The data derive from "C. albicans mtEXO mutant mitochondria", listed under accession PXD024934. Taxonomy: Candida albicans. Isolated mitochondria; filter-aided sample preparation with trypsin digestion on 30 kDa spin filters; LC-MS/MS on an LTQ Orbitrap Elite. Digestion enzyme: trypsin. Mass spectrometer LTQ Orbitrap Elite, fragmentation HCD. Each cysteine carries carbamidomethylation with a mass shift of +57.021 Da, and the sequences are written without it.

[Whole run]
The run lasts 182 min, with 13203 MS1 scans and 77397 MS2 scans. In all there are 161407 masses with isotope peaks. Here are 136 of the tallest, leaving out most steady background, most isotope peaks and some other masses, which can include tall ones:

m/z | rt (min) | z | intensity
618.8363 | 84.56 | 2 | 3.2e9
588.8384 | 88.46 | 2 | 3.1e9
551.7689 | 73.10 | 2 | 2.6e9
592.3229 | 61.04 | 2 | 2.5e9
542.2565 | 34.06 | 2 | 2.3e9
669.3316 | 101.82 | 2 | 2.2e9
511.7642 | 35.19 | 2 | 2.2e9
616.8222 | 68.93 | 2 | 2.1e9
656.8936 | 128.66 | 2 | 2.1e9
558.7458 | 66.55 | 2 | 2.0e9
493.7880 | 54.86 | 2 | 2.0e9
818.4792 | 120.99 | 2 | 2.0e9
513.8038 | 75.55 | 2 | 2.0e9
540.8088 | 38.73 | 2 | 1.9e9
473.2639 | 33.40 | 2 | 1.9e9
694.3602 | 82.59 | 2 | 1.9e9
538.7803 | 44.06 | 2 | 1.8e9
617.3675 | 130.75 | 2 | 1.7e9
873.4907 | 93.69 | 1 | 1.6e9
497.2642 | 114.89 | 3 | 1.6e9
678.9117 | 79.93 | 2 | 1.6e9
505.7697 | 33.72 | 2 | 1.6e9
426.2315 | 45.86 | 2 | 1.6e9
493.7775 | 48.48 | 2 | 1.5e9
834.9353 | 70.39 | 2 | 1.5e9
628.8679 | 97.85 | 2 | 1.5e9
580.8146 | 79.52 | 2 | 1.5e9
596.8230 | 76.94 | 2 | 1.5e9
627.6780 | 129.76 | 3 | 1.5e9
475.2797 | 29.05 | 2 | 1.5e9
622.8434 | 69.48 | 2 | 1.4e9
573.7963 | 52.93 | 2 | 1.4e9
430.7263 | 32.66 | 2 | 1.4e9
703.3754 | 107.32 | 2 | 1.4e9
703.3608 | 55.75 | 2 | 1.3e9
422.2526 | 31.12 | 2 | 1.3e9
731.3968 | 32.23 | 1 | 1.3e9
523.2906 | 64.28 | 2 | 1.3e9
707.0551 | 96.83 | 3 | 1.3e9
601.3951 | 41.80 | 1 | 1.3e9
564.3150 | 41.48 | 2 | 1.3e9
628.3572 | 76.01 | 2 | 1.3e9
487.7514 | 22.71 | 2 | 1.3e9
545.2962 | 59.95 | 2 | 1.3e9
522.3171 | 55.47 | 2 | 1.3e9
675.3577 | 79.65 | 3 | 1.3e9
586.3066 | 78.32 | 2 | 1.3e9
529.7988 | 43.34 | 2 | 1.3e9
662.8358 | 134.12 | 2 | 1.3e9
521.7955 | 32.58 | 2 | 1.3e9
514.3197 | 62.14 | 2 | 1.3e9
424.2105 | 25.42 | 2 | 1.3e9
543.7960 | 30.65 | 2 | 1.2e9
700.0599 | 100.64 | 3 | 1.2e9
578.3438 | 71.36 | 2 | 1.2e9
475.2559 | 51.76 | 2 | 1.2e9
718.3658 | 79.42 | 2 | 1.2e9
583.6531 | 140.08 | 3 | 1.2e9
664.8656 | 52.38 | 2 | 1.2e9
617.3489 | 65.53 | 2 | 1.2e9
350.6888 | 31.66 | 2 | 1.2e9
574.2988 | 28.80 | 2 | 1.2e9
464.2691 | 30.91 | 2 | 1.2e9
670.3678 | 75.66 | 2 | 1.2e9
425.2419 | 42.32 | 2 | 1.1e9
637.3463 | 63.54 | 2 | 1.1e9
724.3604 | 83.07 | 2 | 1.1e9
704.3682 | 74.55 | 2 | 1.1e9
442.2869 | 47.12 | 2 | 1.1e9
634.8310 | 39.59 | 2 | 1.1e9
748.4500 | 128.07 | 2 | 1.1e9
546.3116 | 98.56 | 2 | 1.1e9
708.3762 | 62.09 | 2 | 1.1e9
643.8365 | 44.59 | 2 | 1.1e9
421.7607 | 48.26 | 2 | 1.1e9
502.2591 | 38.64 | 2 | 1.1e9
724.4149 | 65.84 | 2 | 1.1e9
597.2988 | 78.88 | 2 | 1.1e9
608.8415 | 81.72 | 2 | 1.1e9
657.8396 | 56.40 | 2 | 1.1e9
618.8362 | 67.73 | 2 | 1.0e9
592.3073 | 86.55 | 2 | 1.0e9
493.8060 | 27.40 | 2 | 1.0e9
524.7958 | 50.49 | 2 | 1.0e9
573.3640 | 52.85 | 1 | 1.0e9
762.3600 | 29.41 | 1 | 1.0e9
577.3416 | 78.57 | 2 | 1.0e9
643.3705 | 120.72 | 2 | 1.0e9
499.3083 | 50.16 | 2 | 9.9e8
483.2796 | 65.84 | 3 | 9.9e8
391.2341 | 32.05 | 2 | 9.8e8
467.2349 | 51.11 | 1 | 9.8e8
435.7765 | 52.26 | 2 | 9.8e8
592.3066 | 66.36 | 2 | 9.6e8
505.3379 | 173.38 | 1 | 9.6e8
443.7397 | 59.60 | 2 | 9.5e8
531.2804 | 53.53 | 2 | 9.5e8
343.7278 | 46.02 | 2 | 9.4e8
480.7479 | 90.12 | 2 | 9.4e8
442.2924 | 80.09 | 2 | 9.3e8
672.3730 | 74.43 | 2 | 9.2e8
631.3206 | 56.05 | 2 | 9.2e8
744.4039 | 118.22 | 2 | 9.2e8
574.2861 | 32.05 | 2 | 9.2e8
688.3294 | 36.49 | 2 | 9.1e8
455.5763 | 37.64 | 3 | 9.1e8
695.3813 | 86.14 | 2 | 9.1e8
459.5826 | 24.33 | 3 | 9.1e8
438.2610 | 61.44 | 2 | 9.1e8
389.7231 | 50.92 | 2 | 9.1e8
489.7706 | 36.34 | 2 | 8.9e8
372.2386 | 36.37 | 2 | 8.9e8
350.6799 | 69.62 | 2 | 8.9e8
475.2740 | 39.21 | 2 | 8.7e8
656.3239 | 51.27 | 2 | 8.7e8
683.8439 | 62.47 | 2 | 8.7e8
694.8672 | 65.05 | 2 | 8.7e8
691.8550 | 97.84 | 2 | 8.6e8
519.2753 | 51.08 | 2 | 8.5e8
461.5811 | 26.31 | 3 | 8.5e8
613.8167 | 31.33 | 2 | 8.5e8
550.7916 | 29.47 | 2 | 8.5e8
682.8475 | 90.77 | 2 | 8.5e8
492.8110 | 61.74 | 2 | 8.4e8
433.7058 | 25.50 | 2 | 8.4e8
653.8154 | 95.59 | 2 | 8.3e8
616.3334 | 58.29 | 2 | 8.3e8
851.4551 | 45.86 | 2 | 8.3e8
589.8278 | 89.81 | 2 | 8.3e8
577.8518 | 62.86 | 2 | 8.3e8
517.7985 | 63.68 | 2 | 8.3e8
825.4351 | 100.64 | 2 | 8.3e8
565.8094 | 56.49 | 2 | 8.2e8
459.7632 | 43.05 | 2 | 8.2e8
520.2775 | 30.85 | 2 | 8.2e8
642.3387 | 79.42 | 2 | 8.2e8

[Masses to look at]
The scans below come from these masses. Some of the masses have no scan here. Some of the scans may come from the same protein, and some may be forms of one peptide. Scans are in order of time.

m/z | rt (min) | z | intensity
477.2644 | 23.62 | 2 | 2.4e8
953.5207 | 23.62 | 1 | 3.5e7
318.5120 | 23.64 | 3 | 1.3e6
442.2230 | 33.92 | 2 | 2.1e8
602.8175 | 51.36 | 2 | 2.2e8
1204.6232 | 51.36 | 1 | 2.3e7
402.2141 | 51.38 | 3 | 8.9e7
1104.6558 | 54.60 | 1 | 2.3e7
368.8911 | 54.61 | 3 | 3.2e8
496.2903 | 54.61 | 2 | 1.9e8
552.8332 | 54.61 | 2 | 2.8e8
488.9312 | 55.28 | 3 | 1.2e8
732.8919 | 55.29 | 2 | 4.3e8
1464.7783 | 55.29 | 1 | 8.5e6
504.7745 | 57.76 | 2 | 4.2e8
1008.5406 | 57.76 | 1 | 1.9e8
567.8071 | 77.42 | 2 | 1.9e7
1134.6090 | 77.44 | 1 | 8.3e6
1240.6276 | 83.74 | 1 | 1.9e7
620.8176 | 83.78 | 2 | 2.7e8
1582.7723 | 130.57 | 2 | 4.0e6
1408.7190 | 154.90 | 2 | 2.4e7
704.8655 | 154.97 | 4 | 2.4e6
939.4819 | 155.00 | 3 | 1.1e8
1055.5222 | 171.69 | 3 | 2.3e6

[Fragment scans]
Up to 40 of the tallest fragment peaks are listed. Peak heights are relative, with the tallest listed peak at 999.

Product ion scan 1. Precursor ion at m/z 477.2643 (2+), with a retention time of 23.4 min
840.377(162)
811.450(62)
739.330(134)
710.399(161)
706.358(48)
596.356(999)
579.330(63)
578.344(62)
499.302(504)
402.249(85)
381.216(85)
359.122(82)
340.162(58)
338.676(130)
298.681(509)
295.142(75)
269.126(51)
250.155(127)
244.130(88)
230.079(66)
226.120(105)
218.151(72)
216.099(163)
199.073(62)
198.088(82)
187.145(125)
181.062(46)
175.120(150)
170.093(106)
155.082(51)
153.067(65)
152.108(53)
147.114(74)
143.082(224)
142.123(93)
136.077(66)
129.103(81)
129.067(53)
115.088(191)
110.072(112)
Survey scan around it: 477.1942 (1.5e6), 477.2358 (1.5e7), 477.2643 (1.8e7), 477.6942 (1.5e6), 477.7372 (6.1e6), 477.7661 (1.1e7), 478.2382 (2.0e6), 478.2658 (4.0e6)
Interpreted peaks:
* 596.356 = y6
* 298.681 = y6^2
* 499.302 = y5
* 143.082 = b2
* 115.088 = a2
* 216.099 = TN internal
* 710.399 = y7
* 175.120 = y1
* 250.155 = y5^2
* 226.120 = b3-18
* 244.130 = b3
* 402.249 = y4
* 198.088 = TN-18 internal
* 579.330 = y6-17
* 811.450 = y8
* 340.162 = b4-18
* 155.082 = PG internal
Proposed peptide: AATNPPGVAR [0.99]
From: NADH-ubiquinone oxidoreductase 78 kDa subunit, mitochondrial (CAALFM_CR10140WA, A0A1D8PU51)

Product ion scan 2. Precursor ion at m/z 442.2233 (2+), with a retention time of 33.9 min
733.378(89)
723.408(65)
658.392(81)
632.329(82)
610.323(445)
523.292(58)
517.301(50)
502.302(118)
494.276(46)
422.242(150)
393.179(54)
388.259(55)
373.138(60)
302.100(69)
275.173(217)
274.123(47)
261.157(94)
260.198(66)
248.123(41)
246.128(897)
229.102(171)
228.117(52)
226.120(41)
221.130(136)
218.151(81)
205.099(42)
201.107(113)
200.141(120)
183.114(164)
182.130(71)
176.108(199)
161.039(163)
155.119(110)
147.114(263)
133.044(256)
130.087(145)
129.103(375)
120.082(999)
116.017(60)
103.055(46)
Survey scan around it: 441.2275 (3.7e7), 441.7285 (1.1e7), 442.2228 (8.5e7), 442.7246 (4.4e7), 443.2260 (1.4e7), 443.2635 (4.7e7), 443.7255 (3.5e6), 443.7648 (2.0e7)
Interpreted peaks:
* 120.082 = imm F
* 246.128 = a2
* 610.323 = y6
* 129.103 = y1-18
* 147.114 = y1
* 133.044 = a1
* 275.173 = y3
* 422.242 = y4
* 130.087 = y1-17
* 200.141 = y2-18
* 218.151 = y2
* 723.408 = y7
* 523.292 = y5
* 393.179 = STFG internal
* 274.123 = b2
* 205.099 = FG internal
Proposed peptide: CISTFGAK [0.99]
From: NADH-ubiquinone oxidoreductase 78 kDa subunit, mitochondrial (CAALFM_CR10140WA, A0A1D8PU51)

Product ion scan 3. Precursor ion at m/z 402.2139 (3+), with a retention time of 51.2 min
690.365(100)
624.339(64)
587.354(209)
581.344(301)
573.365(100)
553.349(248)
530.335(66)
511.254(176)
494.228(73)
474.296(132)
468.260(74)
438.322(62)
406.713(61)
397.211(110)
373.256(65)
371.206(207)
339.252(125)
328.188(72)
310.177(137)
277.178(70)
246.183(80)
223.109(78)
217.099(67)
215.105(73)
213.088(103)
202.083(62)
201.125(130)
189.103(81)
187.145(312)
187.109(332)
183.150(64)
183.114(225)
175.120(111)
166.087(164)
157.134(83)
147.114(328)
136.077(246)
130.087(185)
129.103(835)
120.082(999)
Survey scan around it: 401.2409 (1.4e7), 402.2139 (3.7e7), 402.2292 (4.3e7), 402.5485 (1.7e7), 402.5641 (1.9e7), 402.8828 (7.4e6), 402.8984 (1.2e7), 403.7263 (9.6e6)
Interpreted peaks:
* 120.082 = imm F
* 166.087 = y1
* 406.713 = b7^2
Proposed peptide: VKDEKPDINF [0.60]
From: NADH-ubiquinone oxidoreductase 78 kDa subunit, mitochondrial (CAALFM_CR10140WA, A0A1D8PU51), if the peptide is right
Probably co-isolated: DVRPILNSYK, 3+, precursor 402.23. Ions: y1 147.114, b2 215.105, y2 310.177, b3 371.206, y3 397.211, b4 468.260, y4 511.254, b5 581.344, y5 624.339

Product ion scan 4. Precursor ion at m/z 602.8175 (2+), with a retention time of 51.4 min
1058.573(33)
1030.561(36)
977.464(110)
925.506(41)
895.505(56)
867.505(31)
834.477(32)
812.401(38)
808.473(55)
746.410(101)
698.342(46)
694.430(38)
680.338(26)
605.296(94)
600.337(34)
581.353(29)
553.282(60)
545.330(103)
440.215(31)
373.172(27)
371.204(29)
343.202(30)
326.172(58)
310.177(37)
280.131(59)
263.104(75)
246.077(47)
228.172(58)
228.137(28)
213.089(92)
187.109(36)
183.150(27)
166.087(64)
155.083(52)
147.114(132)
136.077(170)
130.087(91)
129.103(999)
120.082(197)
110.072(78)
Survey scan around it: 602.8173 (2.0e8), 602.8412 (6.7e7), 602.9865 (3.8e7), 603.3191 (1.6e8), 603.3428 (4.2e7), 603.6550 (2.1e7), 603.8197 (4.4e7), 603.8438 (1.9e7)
Interpreted peaks:
* 120.082 = imm F
* 977.464 = y8
* 605.296 = y5
* 263.104 = y2-17
* 166.087 = y1
* 553.282 = y9^2
* 280.131 = y2
* 326.172 = b3-17
* 228.172 = b2
* 925.506 = b8
* 600.337 = b5
* 440.215 = PDIN internal
* 343.202 = b3
* 373.172 = KDE internal
Proposed peptide: VKDEKPDINF [0.99]
From: NADH-ubiquinone oxidoreductase 78 kDa subunit, mitochondrial (CAALFM_CR10140WA, A0A1D8PU51)

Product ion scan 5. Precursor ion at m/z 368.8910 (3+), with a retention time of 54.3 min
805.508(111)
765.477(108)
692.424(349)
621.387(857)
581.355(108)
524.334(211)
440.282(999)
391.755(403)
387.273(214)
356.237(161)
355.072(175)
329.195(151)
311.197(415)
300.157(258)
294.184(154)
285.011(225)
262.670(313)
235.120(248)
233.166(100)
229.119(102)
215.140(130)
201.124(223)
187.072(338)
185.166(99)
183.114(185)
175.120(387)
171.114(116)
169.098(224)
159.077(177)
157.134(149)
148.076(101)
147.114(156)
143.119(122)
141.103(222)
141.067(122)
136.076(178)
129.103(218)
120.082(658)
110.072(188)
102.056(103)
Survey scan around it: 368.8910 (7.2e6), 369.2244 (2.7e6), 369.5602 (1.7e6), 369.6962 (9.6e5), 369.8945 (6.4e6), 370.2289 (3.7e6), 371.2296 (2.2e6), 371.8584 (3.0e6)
Interpreted peaks:
* 621.387 = y5
* 311.197 = y5^2
* 175.120 = y1
* 692.424 = y6
* 262.670 = y4^2
* 300.157 = b3
* 387.273 = y3
* 524.334 = y4
* 110.072 = imm H
* 143.119 = a2
* 171.114 = b2
* 805.508 = y7
* 102.056 = imm E
Proposed peptide: LGEIAPHLVR [0.99]
From: NADH-ubiquinone oxidoreductase 78 kDa subunit, mitochondrial (CAALFM_CR10140WA, A0A1D8PU51)

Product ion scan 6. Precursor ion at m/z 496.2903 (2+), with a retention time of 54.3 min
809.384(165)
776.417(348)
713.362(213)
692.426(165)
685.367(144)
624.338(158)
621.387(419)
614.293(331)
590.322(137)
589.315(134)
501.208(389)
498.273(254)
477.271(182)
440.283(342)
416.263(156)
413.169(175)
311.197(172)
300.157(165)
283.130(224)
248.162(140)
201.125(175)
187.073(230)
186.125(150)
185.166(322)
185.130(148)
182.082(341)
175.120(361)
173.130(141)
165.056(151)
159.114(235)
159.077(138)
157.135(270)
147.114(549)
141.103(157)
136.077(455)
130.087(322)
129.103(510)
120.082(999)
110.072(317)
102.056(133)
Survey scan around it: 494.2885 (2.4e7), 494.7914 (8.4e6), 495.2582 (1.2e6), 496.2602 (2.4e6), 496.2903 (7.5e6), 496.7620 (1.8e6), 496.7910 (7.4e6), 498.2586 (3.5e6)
Against scan 5, this peptide measures about 113.09 Da lighter. The two peak together, so the shorter may have broken off the longer in the ion source. Recurring here: that scan's y1, y5, y5^2 and y6. Moved by the same mass: scan 5's b3 to 187.073 (b2 here).
Interpreted peaks:
* 621.387 = y5
* 175.120 = y1
* 110.072 = imm H
* 187.073 = b2
* 311.197 = y5^2
* 300.157 = b3
* 692.426 = y6
* 159.077 = a2
* 102.056 = imm E
Proposed peptide: GEIAPHLVR [0.95]
From: NADH-ubiquinone oxidoreductase 78 kDa subunit, mitochondrial (CAALFM_CR10140WA, A0A1D8PU51)

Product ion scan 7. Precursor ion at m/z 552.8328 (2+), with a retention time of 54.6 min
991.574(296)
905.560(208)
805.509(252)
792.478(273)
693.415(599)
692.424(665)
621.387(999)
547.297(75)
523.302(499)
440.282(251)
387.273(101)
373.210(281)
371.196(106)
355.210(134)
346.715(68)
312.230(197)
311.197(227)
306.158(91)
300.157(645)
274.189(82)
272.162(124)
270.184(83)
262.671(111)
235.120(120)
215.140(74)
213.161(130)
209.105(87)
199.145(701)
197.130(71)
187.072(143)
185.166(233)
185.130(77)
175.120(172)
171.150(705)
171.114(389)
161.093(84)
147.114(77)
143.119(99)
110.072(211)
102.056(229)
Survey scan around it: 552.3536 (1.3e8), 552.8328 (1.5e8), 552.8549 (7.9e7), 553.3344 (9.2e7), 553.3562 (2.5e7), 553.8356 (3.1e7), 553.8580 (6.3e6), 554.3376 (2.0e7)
The same neutral mass as scan 5, at another charge and at about the same time. Recurring here: that scan's b2, b3, y1, y3, y5, y5^2, y6 and y7.
Interpreted peaks:
* 621.387 = y5
* 692.424 = y6
* 300.157 = b3
* 171.114 = b2
* 991.574 = y9
* 805.509 = y7
* 185.166 = LV-28 internal
* 102.056 = imm E
* 311.197 = y5^2
* 110.072 = imm H
* 175.120 = y1
* 187.072 = GE internal
* 213.161 = LV internal
* 272.162 = a3
* 235.120 = PH internal
* 371.196 = GEIA internal
* 387.273 = y3
* 143.119 = a2
* 306.158 = APH internal
* 274.189 = y2
* 185.130 = IA internal
* 346.715 = y6^2
Proposed peptide: LGEIAPHLVR [0.99]
From: NADH-ubiquinone oxidoreductase 78 kDa subunit, mitochondrial (CAALFM_CR10140WA, A0A1D8PU51)
Probably co-isolated: VVLVGLPAHAK, 2+, precursor 552.35. Ions: y1 147.114, b2 199.145, b3 312.230, y3 355.210, y5 523.302, y8 792.478, y9 905.560

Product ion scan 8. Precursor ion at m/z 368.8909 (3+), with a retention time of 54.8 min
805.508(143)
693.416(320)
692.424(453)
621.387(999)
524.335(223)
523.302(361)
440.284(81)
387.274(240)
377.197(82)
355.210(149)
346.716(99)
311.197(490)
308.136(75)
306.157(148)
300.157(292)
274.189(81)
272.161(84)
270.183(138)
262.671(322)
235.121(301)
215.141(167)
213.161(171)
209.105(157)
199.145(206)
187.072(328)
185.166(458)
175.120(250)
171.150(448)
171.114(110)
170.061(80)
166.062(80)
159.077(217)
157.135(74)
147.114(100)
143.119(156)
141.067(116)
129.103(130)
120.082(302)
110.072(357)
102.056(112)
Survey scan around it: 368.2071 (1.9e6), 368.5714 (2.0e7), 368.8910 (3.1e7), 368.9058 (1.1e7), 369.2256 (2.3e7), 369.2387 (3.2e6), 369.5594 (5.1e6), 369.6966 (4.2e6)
Same neutral mass as scan 7, at another charge and at about the same time. The peaks in common include scan 7's y1, y2, y3, y5, y5^2, y6, y6^2 and y7.
Interpreted peaks:
* 621.387 = y5
* 311.197 = y5^2
* 185.166 = LV-28 internal
* 692.424 = y6
* 110.072 = imm H
* 187.072 = GE internal
* 262.671 = y4^2
* 235.121 = PH internal
* 300.157 = b3
* 175.120 = y1
* 387.274 = y3
* 524.335 = y4
* 159.077 = GE-28 internal
* 213.161 = LV internal
* 143.119 = a2
* 306.157 = APH internal
* 805.508 = y7
* 102.056 = imm E
* 171.114 = b2
* 346.716 = y6^2
* 272.161 = a3
* 274.189 = y2
Proposed peptide: LGEIAPHLVR [0.99]
From: NADH-ubiquinone oxidoreductase 78 kDa subunit, mitochondrial (CAALFM_CR10140WA, A0A1D8PU51)

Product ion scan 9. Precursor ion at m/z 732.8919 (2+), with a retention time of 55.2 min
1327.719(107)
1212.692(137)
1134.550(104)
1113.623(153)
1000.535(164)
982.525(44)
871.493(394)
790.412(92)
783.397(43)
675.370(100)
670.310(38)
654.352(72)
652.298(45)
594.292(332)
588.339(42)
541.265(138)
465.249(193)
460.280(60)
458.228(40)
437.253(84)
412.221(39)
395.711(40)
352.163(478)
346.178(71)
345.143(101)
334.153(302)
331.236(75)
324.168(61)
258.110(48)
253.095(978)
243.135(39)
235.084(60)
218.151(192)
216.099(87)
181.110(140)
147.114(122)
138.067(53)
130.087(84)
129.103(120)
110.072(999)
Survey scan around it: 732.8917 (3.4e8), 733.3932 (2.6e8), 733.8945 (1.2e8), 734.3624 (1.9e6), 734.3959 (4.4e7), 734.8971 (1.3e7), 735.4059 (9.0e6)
Interpreted peaks:
* 110.072 = imm H
* 253.095 = b2
* 352.163 = b3
* 871.493 = y8
* 594.292 = b5
* 334.153 = b3-18
* 465.249 = b4
* 218.151 = y2
* 1000.535 = y9
* 1113.623 = y10
* 541.265 = PVSQE internal
* 1212.692 = y11
* 147.114 = y1
* 129.103 = y1-18
* 1327.719 = y12
* 1134.550 = b10
* 345.143 = SQE internal
* 675.370 = y6
* 790.412 = b7
* 216.099 = SQ internal
* 437.253 = a4
* 130.087 = y1-17
* 331.236 = y3
* 654.352 = PVSQEI internal
* 346.178 = b6^2
* 324.168 = a3
* 460.280 = y4
* 235.084 = b2-18
* 258.110 = QE internal
* 982.525 = y9-18
* 588.339 = y5
* 395.711 = b7^2
* 458.228 = SQEI internal
* 243.135 = IE internal
* 412.221 = PVSQ internal
Proposed peptide: HDVIEPVSQEIAK [0.99]
From: NADH-ubiquinone oxidoreductase 78 kDa subunit, mitochondrial (CAALFM_CR10140WA, A0A1D8PU51)

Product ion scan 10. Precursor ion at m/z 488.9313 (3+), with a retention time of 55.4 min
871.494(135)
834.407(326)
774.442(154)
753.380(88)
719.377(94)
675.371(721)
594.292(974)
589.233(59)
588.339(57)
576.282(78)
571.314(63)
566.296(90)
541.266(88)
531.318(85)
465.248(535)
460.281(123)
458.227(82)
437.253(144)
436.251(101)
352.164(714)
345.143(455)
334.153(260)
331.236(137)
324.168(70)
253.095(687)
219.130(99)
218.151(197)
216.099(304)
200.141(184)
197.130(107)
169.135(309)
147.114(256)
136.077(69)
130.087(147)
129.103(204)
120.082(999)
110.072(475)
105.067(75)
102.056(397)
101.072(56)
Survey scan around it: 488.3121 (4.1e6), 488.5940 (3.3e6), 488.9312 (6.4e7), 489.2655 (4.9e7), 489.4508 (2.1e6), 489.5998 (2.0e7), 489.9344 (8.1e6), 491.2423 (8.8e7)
Same neutral mass as scan 9, in a different charge state and at about the same time. Shared peaks include scan 9's b5, y1, y2, y3, y4, y5, y6 and y8.
Interpreted peaks:
* 594.292 = b5
* 675.371 = y6
* 352.164 = b3
* 253.095 = b2
* 465.248 = b4
* 110.072 = imm H
* 345.143 = SQE internal
* 102.056 = imm E
* 169.135 = PV-28 internal
* 216.099 = SQ internal
* 334.153 = b3-18
* 147.114 = y1
* 129.103 = y1-18
* 218.151 = y2
* 200.141 = y2-18
* 774.442 = y7
* 130.087 = y1-17
* 437.253 = a4
* 331.236 = y3
* 871.494 = y8
* 460.281 = y4
* 197.130 = PV internal
* 436.251 = y8^2
* 566.296 = a5
* 541.266 = PVSQE internal
* 458.227 = SQEI internal
* 576.282 = b5-18
* 324.168 = a3
* 571.314 = y5-17
* 588.339 = y5
* 101.072 = imm Q
Proposed peptide: HDVIEPVSQEIAK [0.99]
From: NADH-ubiquinone oxidoreductase 78 kDa subunit, mitochondrial (CAALFM_CR10140WA, A0A1D8PU51)

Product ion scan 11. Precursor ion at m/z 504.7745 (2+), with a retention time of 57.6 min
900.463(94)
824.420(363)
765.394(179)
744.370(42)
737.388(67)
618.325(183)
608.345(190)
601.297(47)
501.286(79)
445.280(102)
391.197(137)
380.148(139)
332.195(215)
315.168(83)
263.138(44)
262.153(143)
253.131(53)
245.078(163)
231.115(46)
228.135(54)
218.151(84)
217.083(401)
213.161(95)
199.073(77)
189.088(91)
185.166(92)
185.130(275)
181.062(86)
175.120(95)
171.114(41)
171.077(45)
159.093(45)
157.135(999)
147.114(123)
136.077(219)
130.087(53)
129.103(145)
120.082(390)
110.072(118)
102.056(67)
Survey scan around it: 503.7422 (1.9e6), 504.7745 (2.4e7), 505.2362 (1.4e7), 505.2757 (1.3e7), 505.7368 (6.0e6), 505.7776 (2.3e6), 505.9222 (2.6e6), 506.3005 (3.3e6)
Interpreted peaks:
* 157.135 = a2
* 217.083 = SE internal
* 824.420 = y7
* 185.130 = b2
* 136.077 = imm Y
* 332.195 = y3
* 608.345 = y5
* 129.103 = y1-18
* 380.148 = SEY internal
* 391.197 = YLN internal
* 147.114 = y1
* 445.280 = y4
* 189.088 = SE-28 internal
* 218.151 = y2
* 315.168 = y3-17
* 199.073 = SE-18 internal
* 737.388 = y6
* 102.056 = imm E
* 228.135 = LN internal
* 130.087 = y1-17
Proposed peptide: ALSEYLNAK [0.99]
From: NADH-ubiquinone oxidoreductase 78 kDa subunit, mitochondrial (CAALFM_CR10140WA, A0A1D8PU51)

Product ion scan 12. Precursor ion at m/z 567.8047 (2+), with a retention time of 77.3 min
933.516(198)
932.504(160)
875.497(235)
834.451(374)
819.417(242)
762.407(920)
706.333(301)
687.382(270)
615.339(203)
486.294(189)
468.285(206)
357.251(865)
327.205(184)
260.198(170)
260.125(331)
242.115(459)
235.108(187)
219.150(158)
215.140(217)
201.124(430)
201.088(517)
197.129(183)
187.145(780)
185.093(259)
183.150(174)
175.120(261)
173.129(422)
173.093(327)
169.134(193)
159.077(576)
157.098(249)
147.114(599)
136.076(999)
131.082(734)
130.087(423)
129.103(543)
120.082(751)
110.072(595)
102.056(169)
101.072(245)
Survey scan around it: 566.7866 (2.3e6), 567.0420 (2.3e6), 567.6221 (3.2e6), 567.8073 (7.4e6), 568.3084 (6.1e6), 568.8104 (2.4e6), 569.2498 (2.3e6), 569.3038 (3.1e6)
Interpreted peaks:
* 762.407 = y6
* 357.251 = y3
* 187.145 = TI-28 internal
* 120.082 = imm F
* 131.082 = a2
* 147.114 = y1
* 159.077 = b2
* 129.103 = y1-18
* 242.115 = b3-18
* 130.087 = y1-17
* 260.125 = b3
* 173.093 = AT internal
* 875.497 = y7
* 215.140 = TI internal
* 468.285 = y4-18
* 615.339 = y5
* 486.294 = y4
* 197.129 = TI-18 internal
* 260.198 = y2
* 102.056 = imm E
Proposed peptide: SATIFEEPLK [0.90]
From: NADH-ubiquinone oxidoreductase 78 kDa subunit, mitochondrial (CAALFM_CR10140WA, A0A1D8PU51)

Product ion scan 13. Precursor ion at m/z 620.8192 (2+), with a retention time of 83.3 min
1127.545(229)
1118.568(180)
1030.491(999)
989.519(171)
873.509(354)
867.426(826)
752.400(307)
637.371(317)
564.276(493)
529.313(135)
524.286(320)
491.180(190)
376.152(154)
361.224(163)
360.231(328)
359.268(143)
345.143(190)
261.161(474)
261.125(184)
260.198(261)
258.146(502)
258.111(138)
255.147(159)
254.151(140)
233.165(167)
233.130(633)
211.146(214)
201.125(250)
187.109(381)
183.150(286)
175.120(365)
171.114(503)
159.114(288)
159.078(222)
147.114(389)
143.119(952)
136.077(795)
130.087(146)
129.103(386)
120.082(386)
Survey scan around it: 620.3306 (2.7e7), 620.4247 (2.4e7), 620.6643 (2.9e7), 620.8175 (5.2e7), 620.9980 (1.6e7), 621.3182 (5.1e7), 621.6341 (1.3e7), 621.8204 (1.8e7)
Interpreted peaks:
* 1030.491 = y8
* 867.426 = y7
* 136.077 = imm Y
* 564.276 = y9^2
* 175.120 = y1
* 524.286 = y4
* 637.371 = y5
* 752.400 = y6
* 183.150 = a2
* 1127.545 = y9
* 211.146 = b2
* 491.180 = PYDD internal
* 361.224 = y3
* 376.152 = PYD internal
Proposed peptide: LPYDDIYSVR [0.99]
From: NADH-ubiquinone oxidoreductase 78 kDa subunit, mitochondrial (CAALFM_CR10140WA, A0A1D8PU51)

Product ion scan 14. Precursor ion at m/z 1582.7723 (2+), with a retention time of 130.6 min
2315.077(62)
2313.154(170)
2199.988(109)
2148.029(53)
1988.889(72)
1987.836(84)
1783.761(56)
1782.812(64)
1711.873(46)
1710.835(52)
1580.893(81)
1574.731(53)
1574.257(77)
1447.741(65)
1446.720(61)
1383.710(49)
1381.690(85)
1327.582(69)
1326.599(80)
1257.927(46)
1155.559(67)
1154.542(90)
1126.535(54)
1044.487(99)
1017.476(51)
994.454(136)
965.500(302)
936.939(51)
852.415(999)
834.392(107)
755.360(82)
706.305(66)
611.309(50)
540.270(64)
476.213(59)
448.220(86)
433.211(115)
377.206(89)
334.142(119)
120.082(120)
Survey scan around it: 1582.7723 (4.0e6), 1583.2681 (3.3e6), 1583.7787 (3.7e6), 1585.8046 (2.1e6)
Interpreted peaks:
* 852.415 = y8
* 965.500 = y9
* 2313.154 = b22
* 994.454 = b19^2
* 120.082 = imm F
* 334.142 = b3
* 433.211 = b4
* 834.392 = y8-18
* 1154.542 = b10
* 377.206 = y3
* 448.220 = VYQG internal
* 755.360 = y7
* 1326.599 = b12
* 1574.257 = p-17^2
* 540.270 = y4
* 936.939 = b18^2
* 1017.476 = b9
* 611.309 = y5
Proposed peptide: DAFVVYQGHHGDLGASFADVILPGSAYTEK [0.90]
From: NADH-ubiquinone oxidoreductase 78 kDa subunit, mitochondrial (CAALFM_CR10140WA, A0A1D8PU51)

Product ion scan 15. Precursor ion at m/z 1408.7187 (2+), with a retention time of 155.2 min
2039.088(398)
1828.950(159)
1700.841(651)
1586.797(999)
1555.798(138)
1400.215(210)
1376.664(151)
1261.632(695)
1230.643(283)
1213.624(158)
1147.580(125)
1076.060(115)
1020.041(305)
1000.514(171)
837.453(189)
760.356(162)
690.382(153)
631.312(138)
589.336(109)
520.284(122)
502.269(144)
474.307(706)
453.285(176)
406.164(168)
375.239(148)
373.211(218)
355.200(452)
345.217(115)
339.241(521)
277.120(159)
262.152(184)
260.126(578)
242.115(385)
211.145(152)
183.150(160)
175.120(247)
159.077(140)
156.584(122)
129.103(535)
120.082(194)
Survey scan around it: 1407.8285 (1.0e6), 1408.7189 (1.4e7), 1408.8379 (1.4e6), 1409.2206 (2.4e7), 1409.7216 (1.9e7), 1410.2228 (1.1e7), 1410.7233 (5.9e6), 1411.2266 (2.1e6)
Relative to scan 12, this peptide measures about 1681.83 Da heavier. Recurring here: that scan's b2 and b3. Moved by the same mass: scan 12's y1 to 1828.950 (y15 here), y3 to 2039.088 (y17 here).
Interpreted peaks:
* 1586.797 = y13
* 474.307 = y4
* 1261.632 = y10
* 1700.841 = y14
* 260.126 = b3
* 339.241 = PLK internal
* 355.200 = b4-18
* 2039.088 = y17
* 242.115 = b3-18
* 1020.041 = y17^2
* 1230.643 = b11
* 175.120 = y1
* 373.211 = b4
* 1400.215 = p-17^2
* 120.082 = imm F
* 837.453 = y7
* 262.152 = y2
* 453.285 = PLKN internal
* 1000.514 = y8
* 406.164 = FEE internal
* 760.356 = b7-18
* 183.150 = PL-28 internal
* 1828.950 = y15
* 277.120 = FE internal
* 1213.624 = b11-17
* 690.382 = y6
* 211.145 = PL internal
* 1376.664 = y11
* 375.239 = y3
* 502.269 = b5-18
* 159.077 = b2
* 631.312 = b6-18
* 1555.798 = b14
* 1147.580 = y9
* 520.284 = b5
* 1076.060 = y18-17^2
* 345.217 = a4
* 589.336 = y5
Proposed peptide: SATIFEEPLKNPIDNFYFTDVISR [0.99]
From: NADH-ubiquinone oxidoreductase 78 kDa subunit, mitochondrial (CAALFM_CR10140WA, A0A1D8PU51)

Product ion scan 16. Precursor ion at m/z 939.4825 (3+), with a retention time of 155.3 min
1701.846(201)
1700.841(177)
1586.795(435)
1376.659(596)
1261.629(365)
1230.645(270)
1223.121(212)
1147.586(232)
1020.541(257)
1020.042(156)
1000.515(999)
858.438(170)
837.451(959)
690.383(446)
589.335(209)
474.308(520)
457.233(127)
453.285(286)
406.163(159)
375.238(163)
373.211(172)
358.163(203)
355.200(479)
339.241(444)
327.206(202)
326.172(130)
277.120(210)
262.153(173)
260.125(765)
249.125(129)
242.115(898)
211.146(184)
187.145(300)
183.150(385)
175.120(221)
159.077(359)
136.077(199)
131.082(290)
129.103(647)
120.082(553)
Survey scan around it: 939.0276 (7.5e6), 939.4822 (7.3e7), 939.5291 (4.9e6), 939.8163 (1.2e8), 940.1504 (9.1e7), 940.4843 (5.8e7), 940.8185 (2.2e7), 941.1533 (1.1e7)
The same neutral mass as scan 15, in a different charge state and at about the same time. The peaks in common include scan 15's y7, y8, y9, y10, y11, y13, y14 and y17^2.
Interpreted peaks:
* 1000.515 = y8
* 837.451 = y7
* 242.115 = b3-18
* 260.125 = b3
* 1376.659 = y11
* 120.082 = imm F
* 474.308 = y4
* 355.200 = b4-18
* 690.383 = y6
* 339.241 = PLK internal
* 1586.795 = y13
* 183.150 = PL-28 internal
* 1261.629 = y10
* 159.077 = b2
* 131.082 = a2
* 453.285 = PLKN internal
* 1230.645 = b11
* 1020.541 = y17^2+i
* 1147.586 = y9
* 175.120 = y1
* 277.120 = FE internal
* 589.335 = y5
* 1701.846 = y14+i
* 136.077 = imm Y
* 211.146 = PL internal
* 1700.841 = y14
* 262.153 = y2
* 373.211 = b4
* 375.238 = y3
* 406.163 = FEE internal
* 1020.042 = y17^2
* 326.172 = PID internal
* 249.125 = FT internal
Proposed peptide: SATIFEEPLKNPIDNFYFTDVISR [0.99]
From: NADH-ubiquinone oxidoreductase 78 kDa subunit, mitochondrial (CAALFM_CR10140WA, A0A1D8PU51)

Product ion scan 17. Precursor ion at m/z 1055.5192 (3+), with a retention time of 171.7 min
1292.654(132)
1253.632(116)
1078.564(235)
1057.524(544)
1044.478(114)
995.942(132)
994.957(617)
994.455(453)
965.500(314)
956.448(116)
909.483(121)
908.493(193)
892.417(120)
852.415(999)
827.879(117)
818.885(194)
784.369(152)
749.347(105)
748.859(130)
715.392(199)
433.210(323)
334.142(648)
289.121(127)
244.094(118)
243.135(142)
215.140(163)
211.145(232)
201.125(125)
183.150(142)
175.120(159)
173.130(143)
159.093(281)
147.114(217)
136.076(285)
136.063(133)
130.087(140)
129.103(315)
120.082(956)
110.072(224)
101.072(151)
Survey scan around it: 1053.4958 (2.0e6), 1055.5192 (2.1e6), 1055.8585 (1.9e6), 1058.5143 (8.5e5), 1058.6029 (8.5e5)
Same neutral mass as scan 14, in a different charge state, but 41 min later. Recurring here: scan 14's b3, b4, b19^2, y8 and y9.
Interpreted peaks:
* 852.415 = y8
* 120.082 = imm F
* 334.142 = b3
* 994.957 = b19^2+i
* 994.455 = b19^2
* 433.210 = b4
* 129.103 = y1-18
* 965.500 = y9
* 136.076 = imm Y
* 211.145 = LP internal
* 110.072 = imm H
* 147.114 = y1
* 818.885 = b16-18^2
* 784.369 = b15^2
* 101.072 = imm Q
* 183.150 = LP-28 internal
* 130.087 = y1-17
* 748.859 = b14^2
* 892.417 = b17-18^2
* 827.879 = b16^2
Proposed peptide: DAFVVYQGHHGDLGASFADVILPGSAYTEK [0.90]
From: NADH-ubiquinone oxidoreductase 78 kDa subunit, mitochondrial (CAALFM_CR10140WA, A0A1D8PU51)

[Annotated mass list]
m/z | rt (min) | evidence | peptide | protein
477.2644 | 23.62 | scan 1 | AATNPPGVAR | CAALFM_CR10140WA
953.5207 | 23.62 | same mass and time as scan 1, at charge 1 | AATNPPGVAR | CAALFM_CR10140WA
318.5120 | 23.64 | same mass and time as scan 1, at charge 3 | AATNPPGVAR | CAALFM_CR10140WA
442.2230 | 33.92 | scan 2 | CISTFGAK | CAALFM_CR10140WA
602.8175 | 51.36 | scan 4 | VKDEKPDINF | CAALFM_CR10140WA
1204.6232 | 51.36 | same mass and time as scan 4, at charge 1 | VKDEKPDINF | CAALFM_CR10140WA
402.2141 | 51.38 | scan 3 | VKDEKPDINF (uncertain) | CAALFM_CR10140WA, if the peptide is right
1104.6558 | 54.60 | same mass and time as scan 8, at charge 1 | LGEIAPHLVR | CAALFM_CR10140WA
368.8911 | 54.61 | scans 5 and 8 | LGEIAPHLVR | CAALFM_CR10140WA
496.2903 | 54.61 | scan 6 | GEIAPHLVR | CAALFM_CR10140WA
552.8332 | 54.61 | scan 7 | LGEIAPHLVR | CAALFM_CR10140WA
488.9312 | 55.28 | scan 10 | HDVIEPVSQEIAK | CAALFM_CR10140WA
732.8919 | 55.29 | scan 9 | HDVIEPVSQEIAK | CAALFM_CR10140WA
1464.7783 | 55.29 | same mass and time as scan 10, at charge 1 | HDVIEPVSQEIAK | CAALFM_CR10140WA
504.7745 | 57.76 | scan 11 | ALSEYLNAK | CAALFM_CR10140WA
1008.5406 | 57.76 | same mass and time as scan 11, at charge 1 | ALSEYLNAK | CAALFM_CR10140WA
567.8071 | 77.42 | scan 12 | SATIFEEPLK | CAALFM_CR10140WA
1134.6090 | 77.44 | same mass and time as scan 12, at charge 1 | SATIFEEPLK | CAALFM_CR10140WA
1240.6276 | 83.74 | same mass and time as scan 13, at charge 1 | LPYDDIYSVR | CAALFM_CR10140WA
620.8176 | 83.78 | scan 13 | LPYDDIYSVR | CAALFM_CR10140WA
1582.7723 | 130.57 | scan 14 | DAFVVYQGHHGDLGASFADVILPGSAYTEK | CAALFM_CR10140WA
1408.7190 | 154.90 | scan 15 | SATIFEEPLKNPIDNFYFTDVISR | CAALFM_CR10140WA
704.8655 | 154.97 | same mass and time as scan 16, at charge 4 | SATIFEEPLKNPIDNFYFTDVISR | CAALFM_CR10140WA
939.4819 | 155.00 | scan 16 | SATIFEEPLKNPIDNFYFTDVISR | CAALFM_CR10140WA
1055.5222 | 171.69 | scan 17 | DAFVVYQGHHGDLGASFADVILPGSAYTEK | CAALFM_CR10140WA

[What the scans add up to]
- Scans 1, 2, 4, 5, 6, 7, 8, 9, 10, 11, 12, 13, 14, 15, 16 and 17: 11 peptides of NADH-ubiquinone oxidoreductase 78 kDa subunit, mitochondrial (CAALFM_CR10140WA, A0A1D8PU51). These scans cover residues 552-581, 597-606, 614-632, 635-657, 669-692, 700-707 and 711-720 of its 720 residues. Scan 3 may belong here too.